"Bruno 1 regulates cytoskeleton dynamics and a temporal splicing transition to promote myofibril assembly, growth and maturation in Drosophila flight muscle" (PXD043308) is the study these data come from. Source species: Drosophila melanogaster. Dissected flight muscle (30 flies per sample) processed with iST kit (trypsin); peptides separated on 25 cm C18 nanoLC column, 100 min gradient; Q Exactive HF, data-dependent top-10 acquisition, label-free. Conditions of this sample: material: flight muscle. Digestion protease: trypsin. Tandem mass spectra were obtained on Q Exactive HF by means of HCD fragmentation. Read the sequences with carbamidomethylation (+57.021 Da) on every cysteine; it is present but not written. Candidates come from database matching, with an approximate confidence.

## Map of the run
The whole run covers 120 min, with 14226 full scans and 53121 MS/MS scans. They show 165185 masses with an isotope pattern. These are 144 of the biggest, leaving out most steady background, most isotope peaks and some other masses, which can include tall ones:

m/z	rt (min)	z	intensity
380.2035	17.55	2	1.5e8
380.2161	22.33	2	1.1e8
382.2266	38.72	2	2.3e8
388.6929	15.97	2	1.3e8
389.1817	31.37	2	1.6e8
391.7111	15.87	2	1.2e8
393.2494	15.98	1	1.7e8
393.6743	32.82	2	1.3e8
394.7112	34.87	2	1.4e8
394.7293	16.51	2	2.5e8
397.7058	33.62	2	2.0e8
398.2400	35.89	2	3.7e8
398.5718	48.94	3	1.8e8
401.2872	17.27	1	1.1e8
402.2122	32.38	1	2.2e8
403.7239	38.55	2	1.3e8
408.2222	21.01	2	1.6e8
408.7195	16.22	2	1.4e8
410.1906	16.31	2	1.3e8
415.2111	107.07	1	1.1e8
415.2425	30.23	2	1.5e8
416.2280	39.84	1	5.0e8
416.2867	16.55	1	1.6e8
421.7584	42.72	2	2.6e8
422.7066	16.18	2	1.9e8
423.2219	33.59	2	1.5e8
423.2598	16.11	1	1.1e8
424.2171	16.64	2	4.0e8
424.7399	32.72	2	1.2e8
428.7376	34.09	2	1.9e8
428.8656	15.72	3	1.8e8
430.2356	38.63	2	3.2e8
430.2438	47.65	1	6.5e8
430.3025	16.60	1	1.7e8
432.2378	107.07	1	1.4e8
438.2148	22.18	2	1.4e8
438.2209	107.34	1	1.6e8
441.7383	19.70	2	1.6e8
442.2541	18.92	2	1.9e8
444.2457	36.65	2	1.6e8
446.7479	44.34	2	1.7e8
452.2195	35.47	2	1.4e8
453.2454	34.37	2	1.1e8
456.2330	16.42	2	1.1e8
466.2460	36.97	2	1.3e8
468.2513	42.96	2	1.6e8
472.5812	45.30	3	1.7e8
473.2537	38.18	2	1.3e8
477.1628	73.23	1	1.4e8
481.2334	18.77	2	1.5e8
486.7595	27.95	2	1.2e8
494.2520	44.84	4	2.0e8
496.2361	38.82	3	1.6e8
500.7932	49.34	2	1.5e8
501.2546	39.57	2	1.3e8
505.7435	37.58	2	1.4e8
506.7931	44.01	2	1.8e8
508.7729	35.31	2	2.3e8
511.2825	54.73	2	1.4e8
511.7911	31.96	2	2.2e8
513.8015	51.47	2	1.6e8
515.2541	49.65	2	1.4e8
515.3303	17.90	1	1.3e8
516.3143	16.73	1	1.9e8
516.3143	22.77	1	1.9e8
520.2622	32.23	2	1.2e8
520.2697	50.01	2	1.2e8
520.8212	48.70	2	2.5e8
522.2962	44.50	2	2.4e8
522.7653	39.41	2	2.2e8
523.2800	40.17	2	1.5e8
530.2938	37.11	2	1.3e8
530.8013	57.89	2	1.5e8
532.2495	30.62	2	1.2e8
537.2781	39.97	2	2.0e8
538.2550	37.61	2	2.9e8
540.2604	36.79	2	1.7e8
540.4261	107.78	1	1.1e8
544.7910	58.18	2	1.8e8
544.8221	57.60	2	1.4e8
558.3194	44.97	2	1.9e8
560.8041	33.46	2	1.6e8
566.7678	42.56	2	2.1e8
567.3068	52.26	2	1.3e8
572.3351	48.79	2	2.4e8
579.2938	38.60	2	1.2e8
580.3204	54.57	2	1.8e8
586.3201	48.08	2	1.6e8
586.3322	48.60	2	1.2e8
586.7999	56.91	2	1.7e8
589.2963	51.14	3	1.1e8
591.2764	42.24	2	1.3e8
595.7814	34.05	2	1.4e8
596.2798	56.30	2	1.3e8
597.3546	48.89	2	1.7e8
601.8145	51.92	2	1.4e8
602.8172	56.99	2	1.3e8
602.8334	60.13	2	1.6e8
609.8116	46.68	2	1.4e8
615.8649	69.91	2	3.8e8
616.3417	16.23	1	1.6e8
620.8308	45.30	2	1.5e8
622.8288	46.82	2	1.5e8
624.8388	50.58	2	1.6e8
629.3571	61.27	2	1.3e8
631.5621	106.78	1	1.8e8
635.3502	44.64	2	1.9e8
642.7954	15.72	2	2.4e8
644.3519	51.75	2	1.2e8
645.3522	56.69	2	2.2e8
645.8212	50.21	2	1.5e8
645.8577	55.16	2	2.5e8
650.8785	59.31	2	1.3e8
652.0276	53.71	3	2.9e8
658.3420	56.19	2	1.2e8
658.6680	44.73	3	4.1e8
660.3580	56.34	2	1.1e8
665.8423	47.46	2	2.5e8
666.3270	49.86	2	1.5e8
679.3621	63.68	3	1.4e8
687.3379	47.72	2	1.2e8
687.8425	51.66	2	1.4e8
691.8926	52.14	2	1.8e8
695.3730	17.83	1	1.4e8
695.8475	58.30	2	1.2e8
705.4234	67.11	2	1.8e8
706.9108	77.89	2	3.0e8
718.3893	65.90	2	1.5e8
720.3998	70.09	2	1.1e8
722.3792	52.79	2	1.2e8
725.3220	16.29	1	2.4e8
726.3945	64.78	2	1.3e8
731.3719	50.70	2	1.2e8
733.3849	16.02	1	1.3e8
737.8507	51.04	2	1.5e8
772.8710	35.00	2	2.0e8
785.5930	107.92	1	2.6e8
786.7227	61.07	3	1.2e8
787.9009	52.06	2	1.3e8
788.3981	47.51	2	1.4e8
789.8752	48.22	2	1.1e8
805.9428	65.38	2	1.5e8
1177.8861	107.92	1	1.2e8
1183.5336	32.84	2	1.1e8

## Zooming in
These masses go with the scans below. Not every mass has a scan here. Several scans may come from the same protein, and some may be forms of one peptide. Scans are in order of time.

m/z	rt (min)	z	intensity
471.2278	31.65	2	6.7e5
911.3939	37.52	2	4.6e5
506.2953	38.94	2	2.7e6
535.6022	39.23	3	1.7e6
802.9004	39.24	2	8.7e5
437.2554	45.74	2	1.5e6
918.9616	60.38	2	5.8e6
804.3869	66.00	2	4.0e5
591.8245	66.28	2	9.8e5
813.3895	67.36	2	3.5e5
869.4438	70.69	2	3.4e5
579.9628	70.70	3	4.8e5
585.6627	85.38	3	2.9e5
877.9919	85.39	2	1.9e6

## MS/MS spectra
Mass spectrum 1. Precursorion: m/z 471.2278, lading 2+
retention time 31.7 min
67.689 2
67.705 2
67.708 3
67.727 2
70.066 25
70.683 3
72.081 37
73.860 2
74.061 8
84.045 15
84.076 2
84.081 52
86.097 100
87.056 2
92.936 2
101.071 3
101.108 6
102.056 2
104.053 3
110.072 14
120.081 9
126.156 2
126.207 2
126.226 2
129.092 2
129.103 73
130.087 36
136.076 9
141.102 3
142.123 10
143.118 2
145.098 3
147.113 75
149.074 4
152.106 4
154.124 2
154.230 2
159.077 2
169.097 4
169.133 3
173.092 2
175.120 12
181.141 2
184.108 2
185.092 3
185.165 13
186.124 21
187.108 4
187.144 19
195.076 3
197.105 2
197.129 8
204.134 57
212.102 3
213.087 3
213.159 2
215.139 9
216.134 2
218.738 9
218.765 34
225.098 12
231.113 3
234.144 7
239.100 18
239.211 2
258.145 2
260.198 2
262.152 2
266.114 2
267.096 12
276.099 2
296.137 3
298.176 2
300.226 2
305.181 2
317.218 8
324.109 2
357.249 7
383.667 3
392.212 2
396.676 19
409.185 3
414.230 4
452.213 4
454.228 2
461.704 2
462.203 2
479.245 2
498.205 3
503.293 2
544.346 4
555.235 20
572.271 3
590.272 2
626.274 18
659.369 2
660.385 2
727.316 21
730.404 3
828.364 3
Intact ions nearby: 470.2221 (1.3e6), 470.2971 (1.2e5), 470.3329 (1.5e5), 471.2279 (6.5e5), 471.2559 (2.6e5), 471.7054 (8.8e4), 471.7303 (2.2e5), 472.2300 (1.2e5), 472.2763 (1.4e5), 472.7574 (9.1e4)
Peptide candidates:
1) LTTAGCYR, probability 99%
Source protein: arginine kinase (Argk3, Q9VF23)
Peaks accounted for: 74.06 -> imm T, 86.10 -> imm L/I, 136.08 -> imm Y, 175.12 -> y_1, 187.14 -> a_2, 197.13 -> b_2-H2O, 215.14 -> b_2, 298.18 -> b_3-H2O, 498.21 -> y_3, 555.24 -> y_4, 626.27 -> y_5, 727.32 -> y_6, 828.36 -> y_7

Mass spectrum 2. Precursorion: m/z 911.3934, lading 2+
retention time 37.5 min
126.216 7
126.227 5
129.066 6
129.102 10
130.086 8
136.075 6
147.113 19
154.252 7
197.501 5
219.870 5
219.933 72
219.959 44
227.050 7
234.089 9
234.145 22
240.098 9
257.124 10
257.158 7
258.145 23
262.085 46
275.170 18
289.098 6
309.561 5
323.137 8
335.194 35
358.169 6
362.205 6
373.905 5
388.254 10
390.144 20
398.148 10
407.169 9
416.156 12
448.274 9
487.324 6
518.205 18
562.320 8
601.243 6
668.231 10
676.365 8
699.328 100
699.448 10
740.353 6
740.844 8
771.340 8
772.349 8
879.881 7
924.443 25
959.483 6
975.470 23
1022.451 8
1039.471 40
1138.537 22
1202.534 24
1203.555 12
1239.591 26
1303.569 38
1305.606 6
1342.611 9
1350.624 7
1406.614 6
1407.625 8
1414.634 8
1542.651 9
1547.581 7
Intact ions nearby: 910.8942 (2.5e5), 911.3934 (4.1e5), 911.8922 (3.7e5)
Peptide candidates:
1) DYHGQM(+15.99)DNENDVLQK, probability 95%
Source protein: arginine kinase (Argk3, Q9VF23)
Peaks accounted for: 129.10 -> y_1-H2O, 130.09 -> y_1-NH3, 136.08 -> imm Y, 147.11 -> y_1, 258.15 -> y_2-NH3, 275.17 -> y_2, 388.25 -> y_3, 398.15 -> b_3-H2O, 416.16 -> b_3, 487.32 -> y_4, 601.24 -> b_5, 668.23 -> b_11^2+, 772.35 -> y_13^2+, 959.48 -> y_8, 1406.61 -> y_12, 1407.63 -> y_12 iso1, 1547.58 -> b_13
Likely co-fragmented peptide: TCQQTYDTM(+15.99)NNLTSK, charge 2, m/z 910.89; its peaks: 234.15 -> y_2, 262.09 -> b_2, 335.19 -> y_3, 390.14 -> b_3, 448.27 -> y_4, 518.21 -> b_4, 562.32 -> y_5, 676.37 -> y_6, 924.44 -> y_8, 1039.47 -> y_9, 1202.53 -> y_10

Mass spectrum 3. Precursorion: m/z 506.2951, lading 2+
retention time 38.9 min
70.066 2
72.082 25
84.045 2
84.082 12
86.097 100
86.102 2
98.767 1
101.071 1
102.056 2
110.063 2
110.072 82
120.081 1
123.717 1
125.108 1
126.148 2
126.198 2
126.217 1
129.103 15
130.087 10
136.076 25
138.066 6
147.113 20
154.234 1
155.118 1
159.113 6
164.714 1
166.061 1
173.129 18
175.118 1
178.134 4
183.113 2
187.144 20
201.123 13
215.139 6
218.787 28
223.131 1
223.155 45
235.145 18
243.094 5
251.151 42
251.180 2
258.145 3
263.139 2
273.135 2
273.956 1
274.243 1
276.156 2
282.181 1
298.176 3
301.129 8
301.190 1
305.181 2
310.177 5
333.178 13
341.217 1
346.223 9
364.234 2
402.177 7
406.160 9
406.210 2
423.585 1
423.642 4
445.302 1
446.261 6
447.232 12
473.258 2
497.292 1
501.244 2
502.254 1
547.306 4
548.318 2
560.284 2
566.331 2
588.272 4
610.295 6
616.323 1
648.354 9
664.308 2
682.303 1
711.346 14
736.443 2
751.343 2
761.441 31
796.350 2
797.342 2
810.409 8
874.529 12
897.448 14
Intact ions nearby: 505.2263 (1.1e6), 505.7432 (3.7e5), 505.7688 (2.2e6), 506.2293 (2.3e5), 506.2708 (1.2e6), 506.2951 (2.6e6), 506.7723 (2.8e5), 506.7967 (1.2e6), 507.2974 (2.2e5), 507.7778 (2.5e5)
Peptide candidates:
1) HLLTTLGEK, probability 99%
Source protein: Myosin-2 essential light chain (Mlc-c, P54357)
Peaks accounted for: 84.05 -> imm E-H2O, 84.08 -> imm K-NH3, 86.10 -> imm L/I, 102.06 -> imm E, 110.07 -> imm H, 129.10 -> y_1-H2O, 130.09 -> y_1-NH3, 147.11 -> y_1, 187.14 -> internal LT-CO, 215.14 -> internal LT, 223.16 -> a_2, 251.15 -> b_2, 258.15 -> y_2-H2O, 276.16 -> y_2, 333.18 -> y_3, 346.22 -> b_3-H2O, 364.23 -> b_3, 446.26 -> y_4, 497.29 -> parent-H2O^2+, 547.31 -> y_5, 548.32 -> b_5-H2O, 566.33 -> b_5, 648.35 -> y_6, 736.44 -> b_7, 761.44 -> y_7, 874.53 -> y_8
Likely co-fragmented peptide: ISVTYHYK, charge 2, m/z 505.77; its peaks: 201.12 -> b_2, 310.18 -> y_2, 447.23 -> y_3, 610.30 -> y_4, 711.35 -> y_5, 897.45 -> y_7

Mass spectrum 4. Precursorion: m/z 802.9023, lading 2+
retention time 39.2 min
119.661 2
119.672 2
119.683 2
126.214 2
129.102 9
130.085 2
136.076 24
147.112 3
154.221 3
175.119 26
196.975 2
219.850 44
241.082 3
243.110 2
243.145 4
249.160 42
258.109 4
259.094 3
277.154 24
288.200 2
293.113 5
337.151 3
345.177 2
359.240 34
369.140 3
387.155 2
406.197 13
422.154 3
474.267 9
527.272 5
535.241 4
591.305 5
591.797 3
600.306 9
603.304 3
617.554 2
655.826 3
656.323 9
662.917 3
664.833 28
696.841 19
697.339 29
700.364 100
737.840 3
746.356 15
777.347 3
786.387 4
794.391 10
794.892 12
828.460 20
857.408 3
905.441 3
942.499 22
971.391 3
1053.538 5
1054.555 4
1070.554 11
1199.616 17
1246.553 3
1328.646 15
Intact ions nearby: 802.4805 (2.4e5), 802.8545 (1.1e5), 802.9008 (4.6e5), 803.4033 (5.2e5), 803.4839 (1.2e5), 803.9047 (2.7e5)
Peptide candidates:
1) LYEEQNKPEDAIR, probability 99%
Source protein: arginine kinase (Argk3, Q9VF23)
Peaks accounted for: 136.08 -> imm Y, 175.12 -> y_1, 241.08 -> internal EE-H2O, 243.11 -> internal QN, 243.15 -> internal NK, 249.16 -> a_2, 258.11 -> internal EQ, 259.09 -> internal EE, 277.15 -> b_2, 288.20 -> y_2, 293.11 -> internal YE, 359.24 -> y_3, 406.20 -> b_3, 422.15 -> internal YEE, 474.27 -> y_4, 527.27 -> y_9-NH3^2+, 535.24 -> b_4, 591.31 -> y_10-H2O^2+, 591.80 -> y_10-NH3^2+, 600.31 -> y_10^2+, 603.30 -> y_5, 655.83 -> y_11-H2O^2+, 656.32 -> y_11-NH3^2+, 664.83 -> y_11^2+, 700.36 -> y_6, 737.84 -> y_12-NH3^2+, 746.36 -> y_12^2+, 777.35 -> b_6, 794.39 -> parent-NH3^2+, 794.89 -> parent-NH3^2+ iso1, 828.46 -> y_7, 905.44 -> b_7, 942.50 -> y_8, 1053.54 -> y_9-NH3, 1070.55 -> y_9, 1199.62 -> y_10, 1246.55 -> b_10, 1328.65 -> y_11

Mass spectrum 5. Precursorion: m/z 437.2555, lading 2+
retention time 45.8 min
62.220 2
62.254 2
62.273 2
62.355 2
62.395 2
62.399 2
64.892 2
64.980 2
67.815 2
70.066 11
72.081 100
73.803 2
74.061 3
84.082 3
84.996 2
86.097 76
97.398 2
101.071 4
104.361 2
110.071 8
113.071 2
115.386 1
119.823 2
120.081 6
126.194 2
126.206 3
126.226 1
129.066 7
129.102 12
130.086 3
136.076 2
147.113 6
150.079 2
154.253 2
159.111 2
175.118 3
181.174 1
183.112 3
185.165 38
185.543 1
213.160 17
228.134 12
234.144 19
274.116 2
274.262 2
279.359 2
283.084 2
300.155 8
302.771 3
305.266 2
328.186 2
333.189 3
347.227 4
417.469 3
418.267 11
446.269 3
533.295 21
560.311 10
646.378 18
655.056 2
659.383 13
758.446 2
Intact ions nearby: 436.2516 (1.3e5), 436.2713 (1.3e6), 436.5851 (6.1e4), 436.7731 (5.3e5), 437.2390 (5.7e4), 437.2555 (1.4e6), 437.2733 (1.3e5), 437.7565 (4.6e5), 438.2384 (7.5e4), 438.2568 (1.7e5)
Peptide candidates:
1) AGVIDALSK, probability 99%
Source protein: arginine kinase (Argk3, Q9VF23)
Peaks accounted for: 72.08 -> imm V, 84.08 -> imm K-NH3, 86.10 -> imm L/I, 101.07 -> a_2, 129.07 -> b_2, 129.10 -> y_1-H2O, 130.09 -> y_1-NH3, 147.11 -> y_1, 185.17 -> internal VI-CO, 213.16 -> internal VI, 228.13 -> b_3, 234.14 -> y_2, 300.16 -> internal IDA, 328.19 -> internal VID, 347.23 -> y_3, 418.27 -> y_4, 533.30 -> y_5, 646.38 -> y_6

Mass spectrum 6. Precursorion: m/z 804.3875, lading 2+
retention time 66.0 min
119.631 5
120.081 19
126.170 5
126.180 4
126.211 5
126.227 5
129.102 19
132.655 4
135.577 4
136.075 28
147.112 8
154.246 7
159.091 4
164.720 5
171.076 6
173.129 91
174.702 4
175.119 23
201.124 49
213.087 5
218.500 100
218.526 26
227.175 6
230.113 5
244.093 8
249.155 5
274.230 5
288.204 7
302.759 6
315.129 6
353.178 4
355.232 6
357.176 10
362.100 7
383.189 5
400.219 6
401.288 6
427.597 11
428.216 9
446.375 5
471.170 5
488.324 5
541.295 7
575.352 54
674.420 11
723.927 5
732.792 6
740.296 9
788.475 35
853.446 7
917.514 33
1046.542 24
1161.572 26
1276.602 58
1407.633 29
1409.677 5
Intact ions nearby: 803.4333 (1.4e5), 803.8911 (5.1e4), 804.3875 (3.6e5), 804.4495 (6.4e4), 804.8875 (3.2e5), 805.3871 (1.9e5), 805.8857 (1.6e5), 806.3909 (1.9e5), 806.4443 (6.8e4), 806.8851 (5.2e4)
Peptide candidates:
1) SLMDDEENVSSLLR, probability 90%
Source protein: arginine kinase (Argk3, Q9VF23)
Peaks accounted for: 173.13 -> a_2, 175.12 -> y_1, 201.12 -> b_2, 227.18 -> internal LL, 244.09 -> internal EN, 288.20 -> y_2, 362.10 -> internal MDD, 401.29 -> y_3, 488.32 -> y_4, 575.35 -> y_5, 674.42 -> y_6, 917.51 -> y_8, 1046.54 -> y_9, 1161.57 -> y_10, 1276.60 -> y_11, 1407.63 -> y_12

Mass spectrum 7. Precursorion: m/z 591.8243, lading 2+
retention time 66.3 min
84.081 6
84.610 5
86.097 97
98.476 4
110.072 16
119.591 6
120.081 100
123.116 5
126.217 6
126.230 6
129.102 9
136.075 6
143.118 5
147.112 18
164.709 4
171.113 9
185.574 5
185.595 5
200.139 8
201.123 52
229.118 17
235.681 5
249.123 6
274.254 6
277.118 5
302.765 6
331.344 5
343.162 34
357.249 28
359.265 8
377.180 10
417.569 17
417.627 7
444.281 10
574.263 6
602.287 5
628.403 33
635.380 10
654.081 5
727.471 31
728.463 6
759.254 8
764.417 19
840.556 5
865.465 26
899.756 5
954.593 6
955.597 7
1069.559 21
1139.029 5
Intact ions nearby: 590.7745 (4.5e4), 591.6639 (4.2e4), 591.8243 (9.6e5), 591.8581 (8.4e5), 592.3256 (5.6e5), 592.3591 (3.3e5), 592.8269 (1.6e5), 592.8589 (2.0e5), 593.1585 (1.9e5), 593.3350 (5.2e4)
Peptide candidates:
1) LGFTEFELVK, probability 99%
Source protein: arginine kinase (Argk3, Q9VF23)
Peaks accounted for: 84.08 -> imm K-NH3, 86.10 -> imm L/I, 120.08 -> imm F, 129.10 -> y_1-H2O, 143.12 -> a_2, 147.11 -> y_1, 171.11 -> b_2, 249.12 -> internal FT, 277.12 -> internal EF, 359.27 -> y_3, 635.38 -> y_5, 764.42 -> y_6, 865.47 -> y_7, 1069.56 -> y_9
Likely co-fragmented peptide: DINLVAISPLK, charge 2, m/z 591.86; its peaks: 229.12 -> b_2, 343.16 -> b_3, 357.25 -> y_3, 444.28 -> y_4, 628.40 -> y_6, 727.47 -> y_7, 840.56 -> y_8, 954.59 -> y_9

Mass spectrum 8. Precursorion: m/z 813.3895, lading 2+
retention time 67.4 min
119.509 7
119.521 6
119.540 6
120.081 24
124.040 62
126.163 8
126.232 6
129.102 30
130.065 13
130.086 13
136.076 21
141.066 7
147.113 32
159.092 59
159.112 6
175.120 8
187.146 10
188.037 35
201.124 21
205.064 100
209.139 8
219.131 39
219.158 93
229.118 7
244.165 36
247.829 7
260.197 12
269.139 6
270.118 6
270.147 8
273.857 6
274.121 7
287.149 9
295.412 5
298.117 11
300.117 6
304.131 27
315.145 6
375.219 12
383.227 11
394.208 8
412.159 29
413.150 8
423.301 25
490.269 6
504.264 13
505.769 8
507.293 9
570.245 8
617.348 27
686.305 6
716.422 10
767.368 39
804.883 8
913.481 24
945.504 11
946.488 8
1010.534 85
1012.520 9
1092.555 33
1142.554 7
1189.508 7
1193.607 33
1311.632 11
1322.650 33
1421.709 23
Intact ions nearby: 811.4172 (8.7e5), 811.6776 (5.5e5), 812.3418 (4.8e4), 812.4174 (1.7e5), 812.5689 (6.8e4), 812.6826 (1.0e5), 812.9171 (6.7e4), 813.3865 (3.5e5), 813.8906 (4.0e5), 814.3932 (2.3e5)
Peptide candidates:
1) GM(+15.99)VETFNDVLEDIK, probability 99%
Source protein: SD19268p (Dmel\CG8778, A1Z934)
Peaks accounted for: 120.08 -> imm F, 129.10 -> y_1-H2O, 130.09 -> y_1-NH3, 141.07 -> b_2-CH4SO, 147.11 -> y_1, 205.06 -> b_2, 260.20 -> y_2, 304.13 -> b_3, 375.22 -> y_3, 504.26 -> y_4, 617.35 -> y_5, 716.42 -> y_6, 804.88 -> parent-NH3^2+, 945.50 -> y_8, 1092.56 -> y_9, 1193.61 -> y_10, 1322.65 -> y_11, 1421.71 -> y_12

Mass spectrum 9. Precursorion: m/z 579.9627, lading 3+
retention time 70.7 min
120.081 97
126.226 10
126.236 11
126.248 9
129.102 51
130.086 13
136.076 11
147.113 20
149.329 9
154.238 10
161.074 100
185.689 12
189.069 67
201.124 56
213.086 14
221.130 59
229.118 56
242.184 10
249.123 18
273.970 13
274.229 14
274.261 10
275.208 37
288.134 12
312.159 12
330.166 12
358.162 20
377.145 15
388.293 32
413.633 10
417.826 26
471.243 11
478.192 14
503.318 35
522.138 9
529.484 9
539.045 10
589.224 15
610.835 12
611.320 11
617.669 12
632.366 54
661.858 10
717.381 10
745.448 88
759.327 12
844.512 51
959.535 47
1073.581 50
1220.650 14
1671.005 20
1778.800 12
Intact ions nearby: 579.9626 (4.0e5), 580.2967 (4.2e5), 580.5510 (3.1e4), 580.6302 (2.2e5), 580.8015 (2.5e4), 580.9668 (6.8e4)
Peptide candidates:
1) GMVETFNDVLEDIKK, probability 99%
Source protein: SD19268p (Dmel\CG8778, A1Z934)
Peaks accounted for: 120.08 -> imm F, 129.10 -> y_1-H2O, 130.09 -> y_1-NH3, 147.11 -> y_1, 161.07 -> a_2, 189.07 -> b_2, 201.12 -> internal VE-CO, 221.13 -> internal TF-CO, 229.12 -> internal VE, 242.18 -> internal IK, 249.12 -> internal TF, 275.21 -> y_2, 288.13 -> b_3, 330.17 -> internal VET, 358.16 -> internal LED, 377.15 -> internal FND, 388.29 -> y_3, 471.24 -> internal LEDI, 478.19 -> internal TFND, 503.32 -> y_4, 610.84 -> y_10^2+, 632.37 -> y_5, 745.45 -> y_6, 844.51 -> y_7, 959.54 -> y_8, 1073.58 -> y_9, 1220.65 -> y_10

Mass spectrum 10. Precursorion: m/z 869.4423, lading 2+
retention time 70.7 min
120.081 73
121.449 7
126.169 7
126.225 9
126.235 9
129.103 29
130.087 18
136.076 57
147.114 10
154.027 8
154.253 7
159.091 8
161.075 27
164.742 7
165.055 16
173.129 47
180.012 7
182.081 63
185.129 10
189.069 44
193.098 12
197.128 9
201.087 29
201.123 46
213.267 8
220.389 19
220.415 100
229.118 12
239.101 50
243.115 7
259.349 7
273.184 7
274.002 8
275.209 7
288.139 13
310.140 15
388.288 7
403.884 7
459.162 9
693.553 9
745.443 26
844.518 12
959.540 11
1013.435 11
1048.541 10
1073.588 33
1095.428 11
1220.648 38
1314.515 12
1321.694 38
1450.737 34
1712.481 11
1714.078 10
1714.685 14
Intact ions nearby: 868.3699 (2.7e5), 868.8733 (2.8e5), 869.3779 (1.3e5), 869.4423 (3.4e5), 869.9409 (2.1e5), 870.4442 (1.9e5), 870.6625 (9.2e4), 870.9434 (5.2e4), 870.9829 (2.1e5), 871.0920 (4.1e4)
The same neutral mass as scan 9, at another charge and at about the same time. Recurring here: that scan's y_1, y_2, y_3, y_6, y_7, y_8, y_9 and y_10.
Peptide candidates:
1) GMVETFNDVLEDIKK, probability 99%
Source protein: SD19268p (Dmel\CG8778, A1Z934)
Peaks accounted for: 120.08 -> imm F, 129.10 -> y_1-H2O, 130.09 -> y_1-NH3, 147.11 -> y_1, 161.08 -> a_2, 189.07 -> b_2, 275.21 -> y_2, 288.14 -> b_3, 388.29 -> y_3, 745.44 -> y_6, 844.52 -> y_7, 959.54 -> y_8, 1073.59 -> y_9, 1220.65 -> y_10, 1321.69 -> y_11, 1450.74 -> y_12

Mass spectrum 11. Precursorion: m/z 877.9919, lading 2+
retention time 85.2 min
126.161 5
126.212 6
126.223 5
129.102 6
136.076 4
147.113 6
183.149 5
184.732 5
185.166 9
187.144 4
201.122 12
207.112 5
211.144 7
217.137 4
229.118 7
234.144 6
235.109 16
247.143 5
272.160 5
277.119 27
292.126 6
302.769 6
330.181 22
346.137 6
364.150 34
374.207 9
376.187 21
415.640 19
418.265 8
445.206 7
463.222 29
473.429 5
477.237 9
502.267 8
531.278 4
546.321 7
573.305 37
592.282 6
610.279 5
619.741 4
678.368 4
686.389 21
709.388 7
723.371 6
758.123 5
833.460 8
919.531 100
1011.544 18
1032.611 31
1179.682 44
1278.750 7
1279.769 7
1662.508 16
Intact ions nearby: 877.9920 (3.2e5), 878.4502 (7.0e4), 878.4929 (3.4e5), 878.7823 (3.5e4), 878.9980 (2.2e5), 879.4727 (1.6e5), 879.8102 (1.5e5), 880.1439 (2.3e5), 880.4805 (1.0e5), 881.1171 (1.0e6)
Peptide candidates:
1) ISFEVFLPIYQAISK, probability 99%
Source protein: Myosin-2 essential light chain (Mlc-c, P54357)
Peaks accounted for: 129.10 -> y_1-H2O, 136.08 -> imm Y, 147.11 -> y_1, 201.12 -> b_2, 234.14 -> y_2, 272.16 -> internal AIS, 330.18 -> b_3-H2O, 346.14 -> internal SFE-H2O, 364.15 -> internal SFE, 374.21 -> internal PIY, 376.19 -> internal FEV, 418.27 -> y_4, 463.22 -> internal SFEV, 477.24 -> b_4, 502.27 -> internal PIYQ, 546.32 -> y_5, 573.31 -> internal PIYQA, 686.39 -> internal PIYQAI, 709.39 -> y_6, 723.37 -> b_6, 919.53 -> y_8, 1032.61 -> y_9, 1179.68 -> y_10, 1278.75 -> y_11

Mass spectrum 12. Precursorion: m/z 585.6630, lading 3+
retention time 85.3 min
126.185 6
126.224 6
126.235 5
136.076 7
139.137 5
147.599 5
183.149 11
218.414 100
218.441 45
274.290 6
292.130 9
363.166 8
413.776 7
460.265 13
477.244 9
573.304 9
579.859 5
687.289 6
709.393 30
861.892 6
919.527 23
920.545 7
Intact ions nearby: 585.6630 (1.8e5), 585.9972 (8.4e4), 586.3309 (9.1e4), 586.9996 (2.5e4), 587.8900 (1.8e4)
Same neutral mass as scan 11, in a different charge state and at about the same time. Shared peaks include that scan's b_4, y_6 and y_8.
Peptide candidates:
1) ISFEVFLPIYQAISK, probability 60%
Source protein: Myosin-2 essential light chain (Mlc-c, P54357), if the peptide is right
Peaks accounted for: 136.08 -> imm Y, 363.17 -> internal YQA, 460.27 -> y_8^2+, 477.24 -> b_4, 573.30 -> internal PIYQA, 709.39 -> y_6, 919.53 -> y_8

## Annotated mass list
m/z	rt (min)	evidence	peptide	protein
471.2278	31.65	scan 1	LTTAGCYR	Argk3
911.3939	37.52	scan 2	DYHGQM(+15.99)DNENDVLQK	Argk3
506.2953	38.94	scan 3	HLLTTLGEK	Mlc-c
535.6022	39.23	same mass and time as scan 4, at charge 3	LYEEQNKPEDAIR	Argk3
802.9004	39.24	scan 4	LYEEQNKPEDAIR	Argk3
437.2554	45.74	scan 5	AGVIDALSK	Argk3
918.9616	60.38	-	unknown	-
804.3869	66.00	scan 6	SLMDDEENVSSLLR	Argk3
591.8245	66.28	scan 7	LGFTEFELVK	Argk3
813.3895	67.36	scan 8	GM(+15.99)VETFNDVLEDIK	SD19268p (A1Z934)
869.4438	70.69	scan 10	GMVETFNDVLEDIKK	SD19268p (A1Z934)
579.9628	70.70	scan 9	GMVETFNDVLEDIKK	SD19268p (A1Z934)
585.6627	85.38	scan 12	ISFEVFLPIYQAISK (uncertain)	Mlc-c, if the peptide is right
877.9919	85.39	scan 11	ISFEVFLPIYQAISK	Mlc-c

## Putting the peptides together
- Scans 1, 2, 4, 5, 6 and 7: 6 peptides of arginine kinase (Argk3, Q9VF23). These scans cover residues 18-26, 31-43, 104-117, 179-193, 288-295 and 425-434 of its 457 residues.
- Scans 3 and 11: 2 peptides of Myosin-2 essential light chain (Mlc-c, P54357). These scans cover residues 61-75 and 107-115 of its 147 residues. Scan 12 may belong here too.
- Scans 8, 9 and 10: 2 peptides of SD19268p (Dmel\CG8778, A1Z934). These scans cover residues 66-80 of its 299 residues.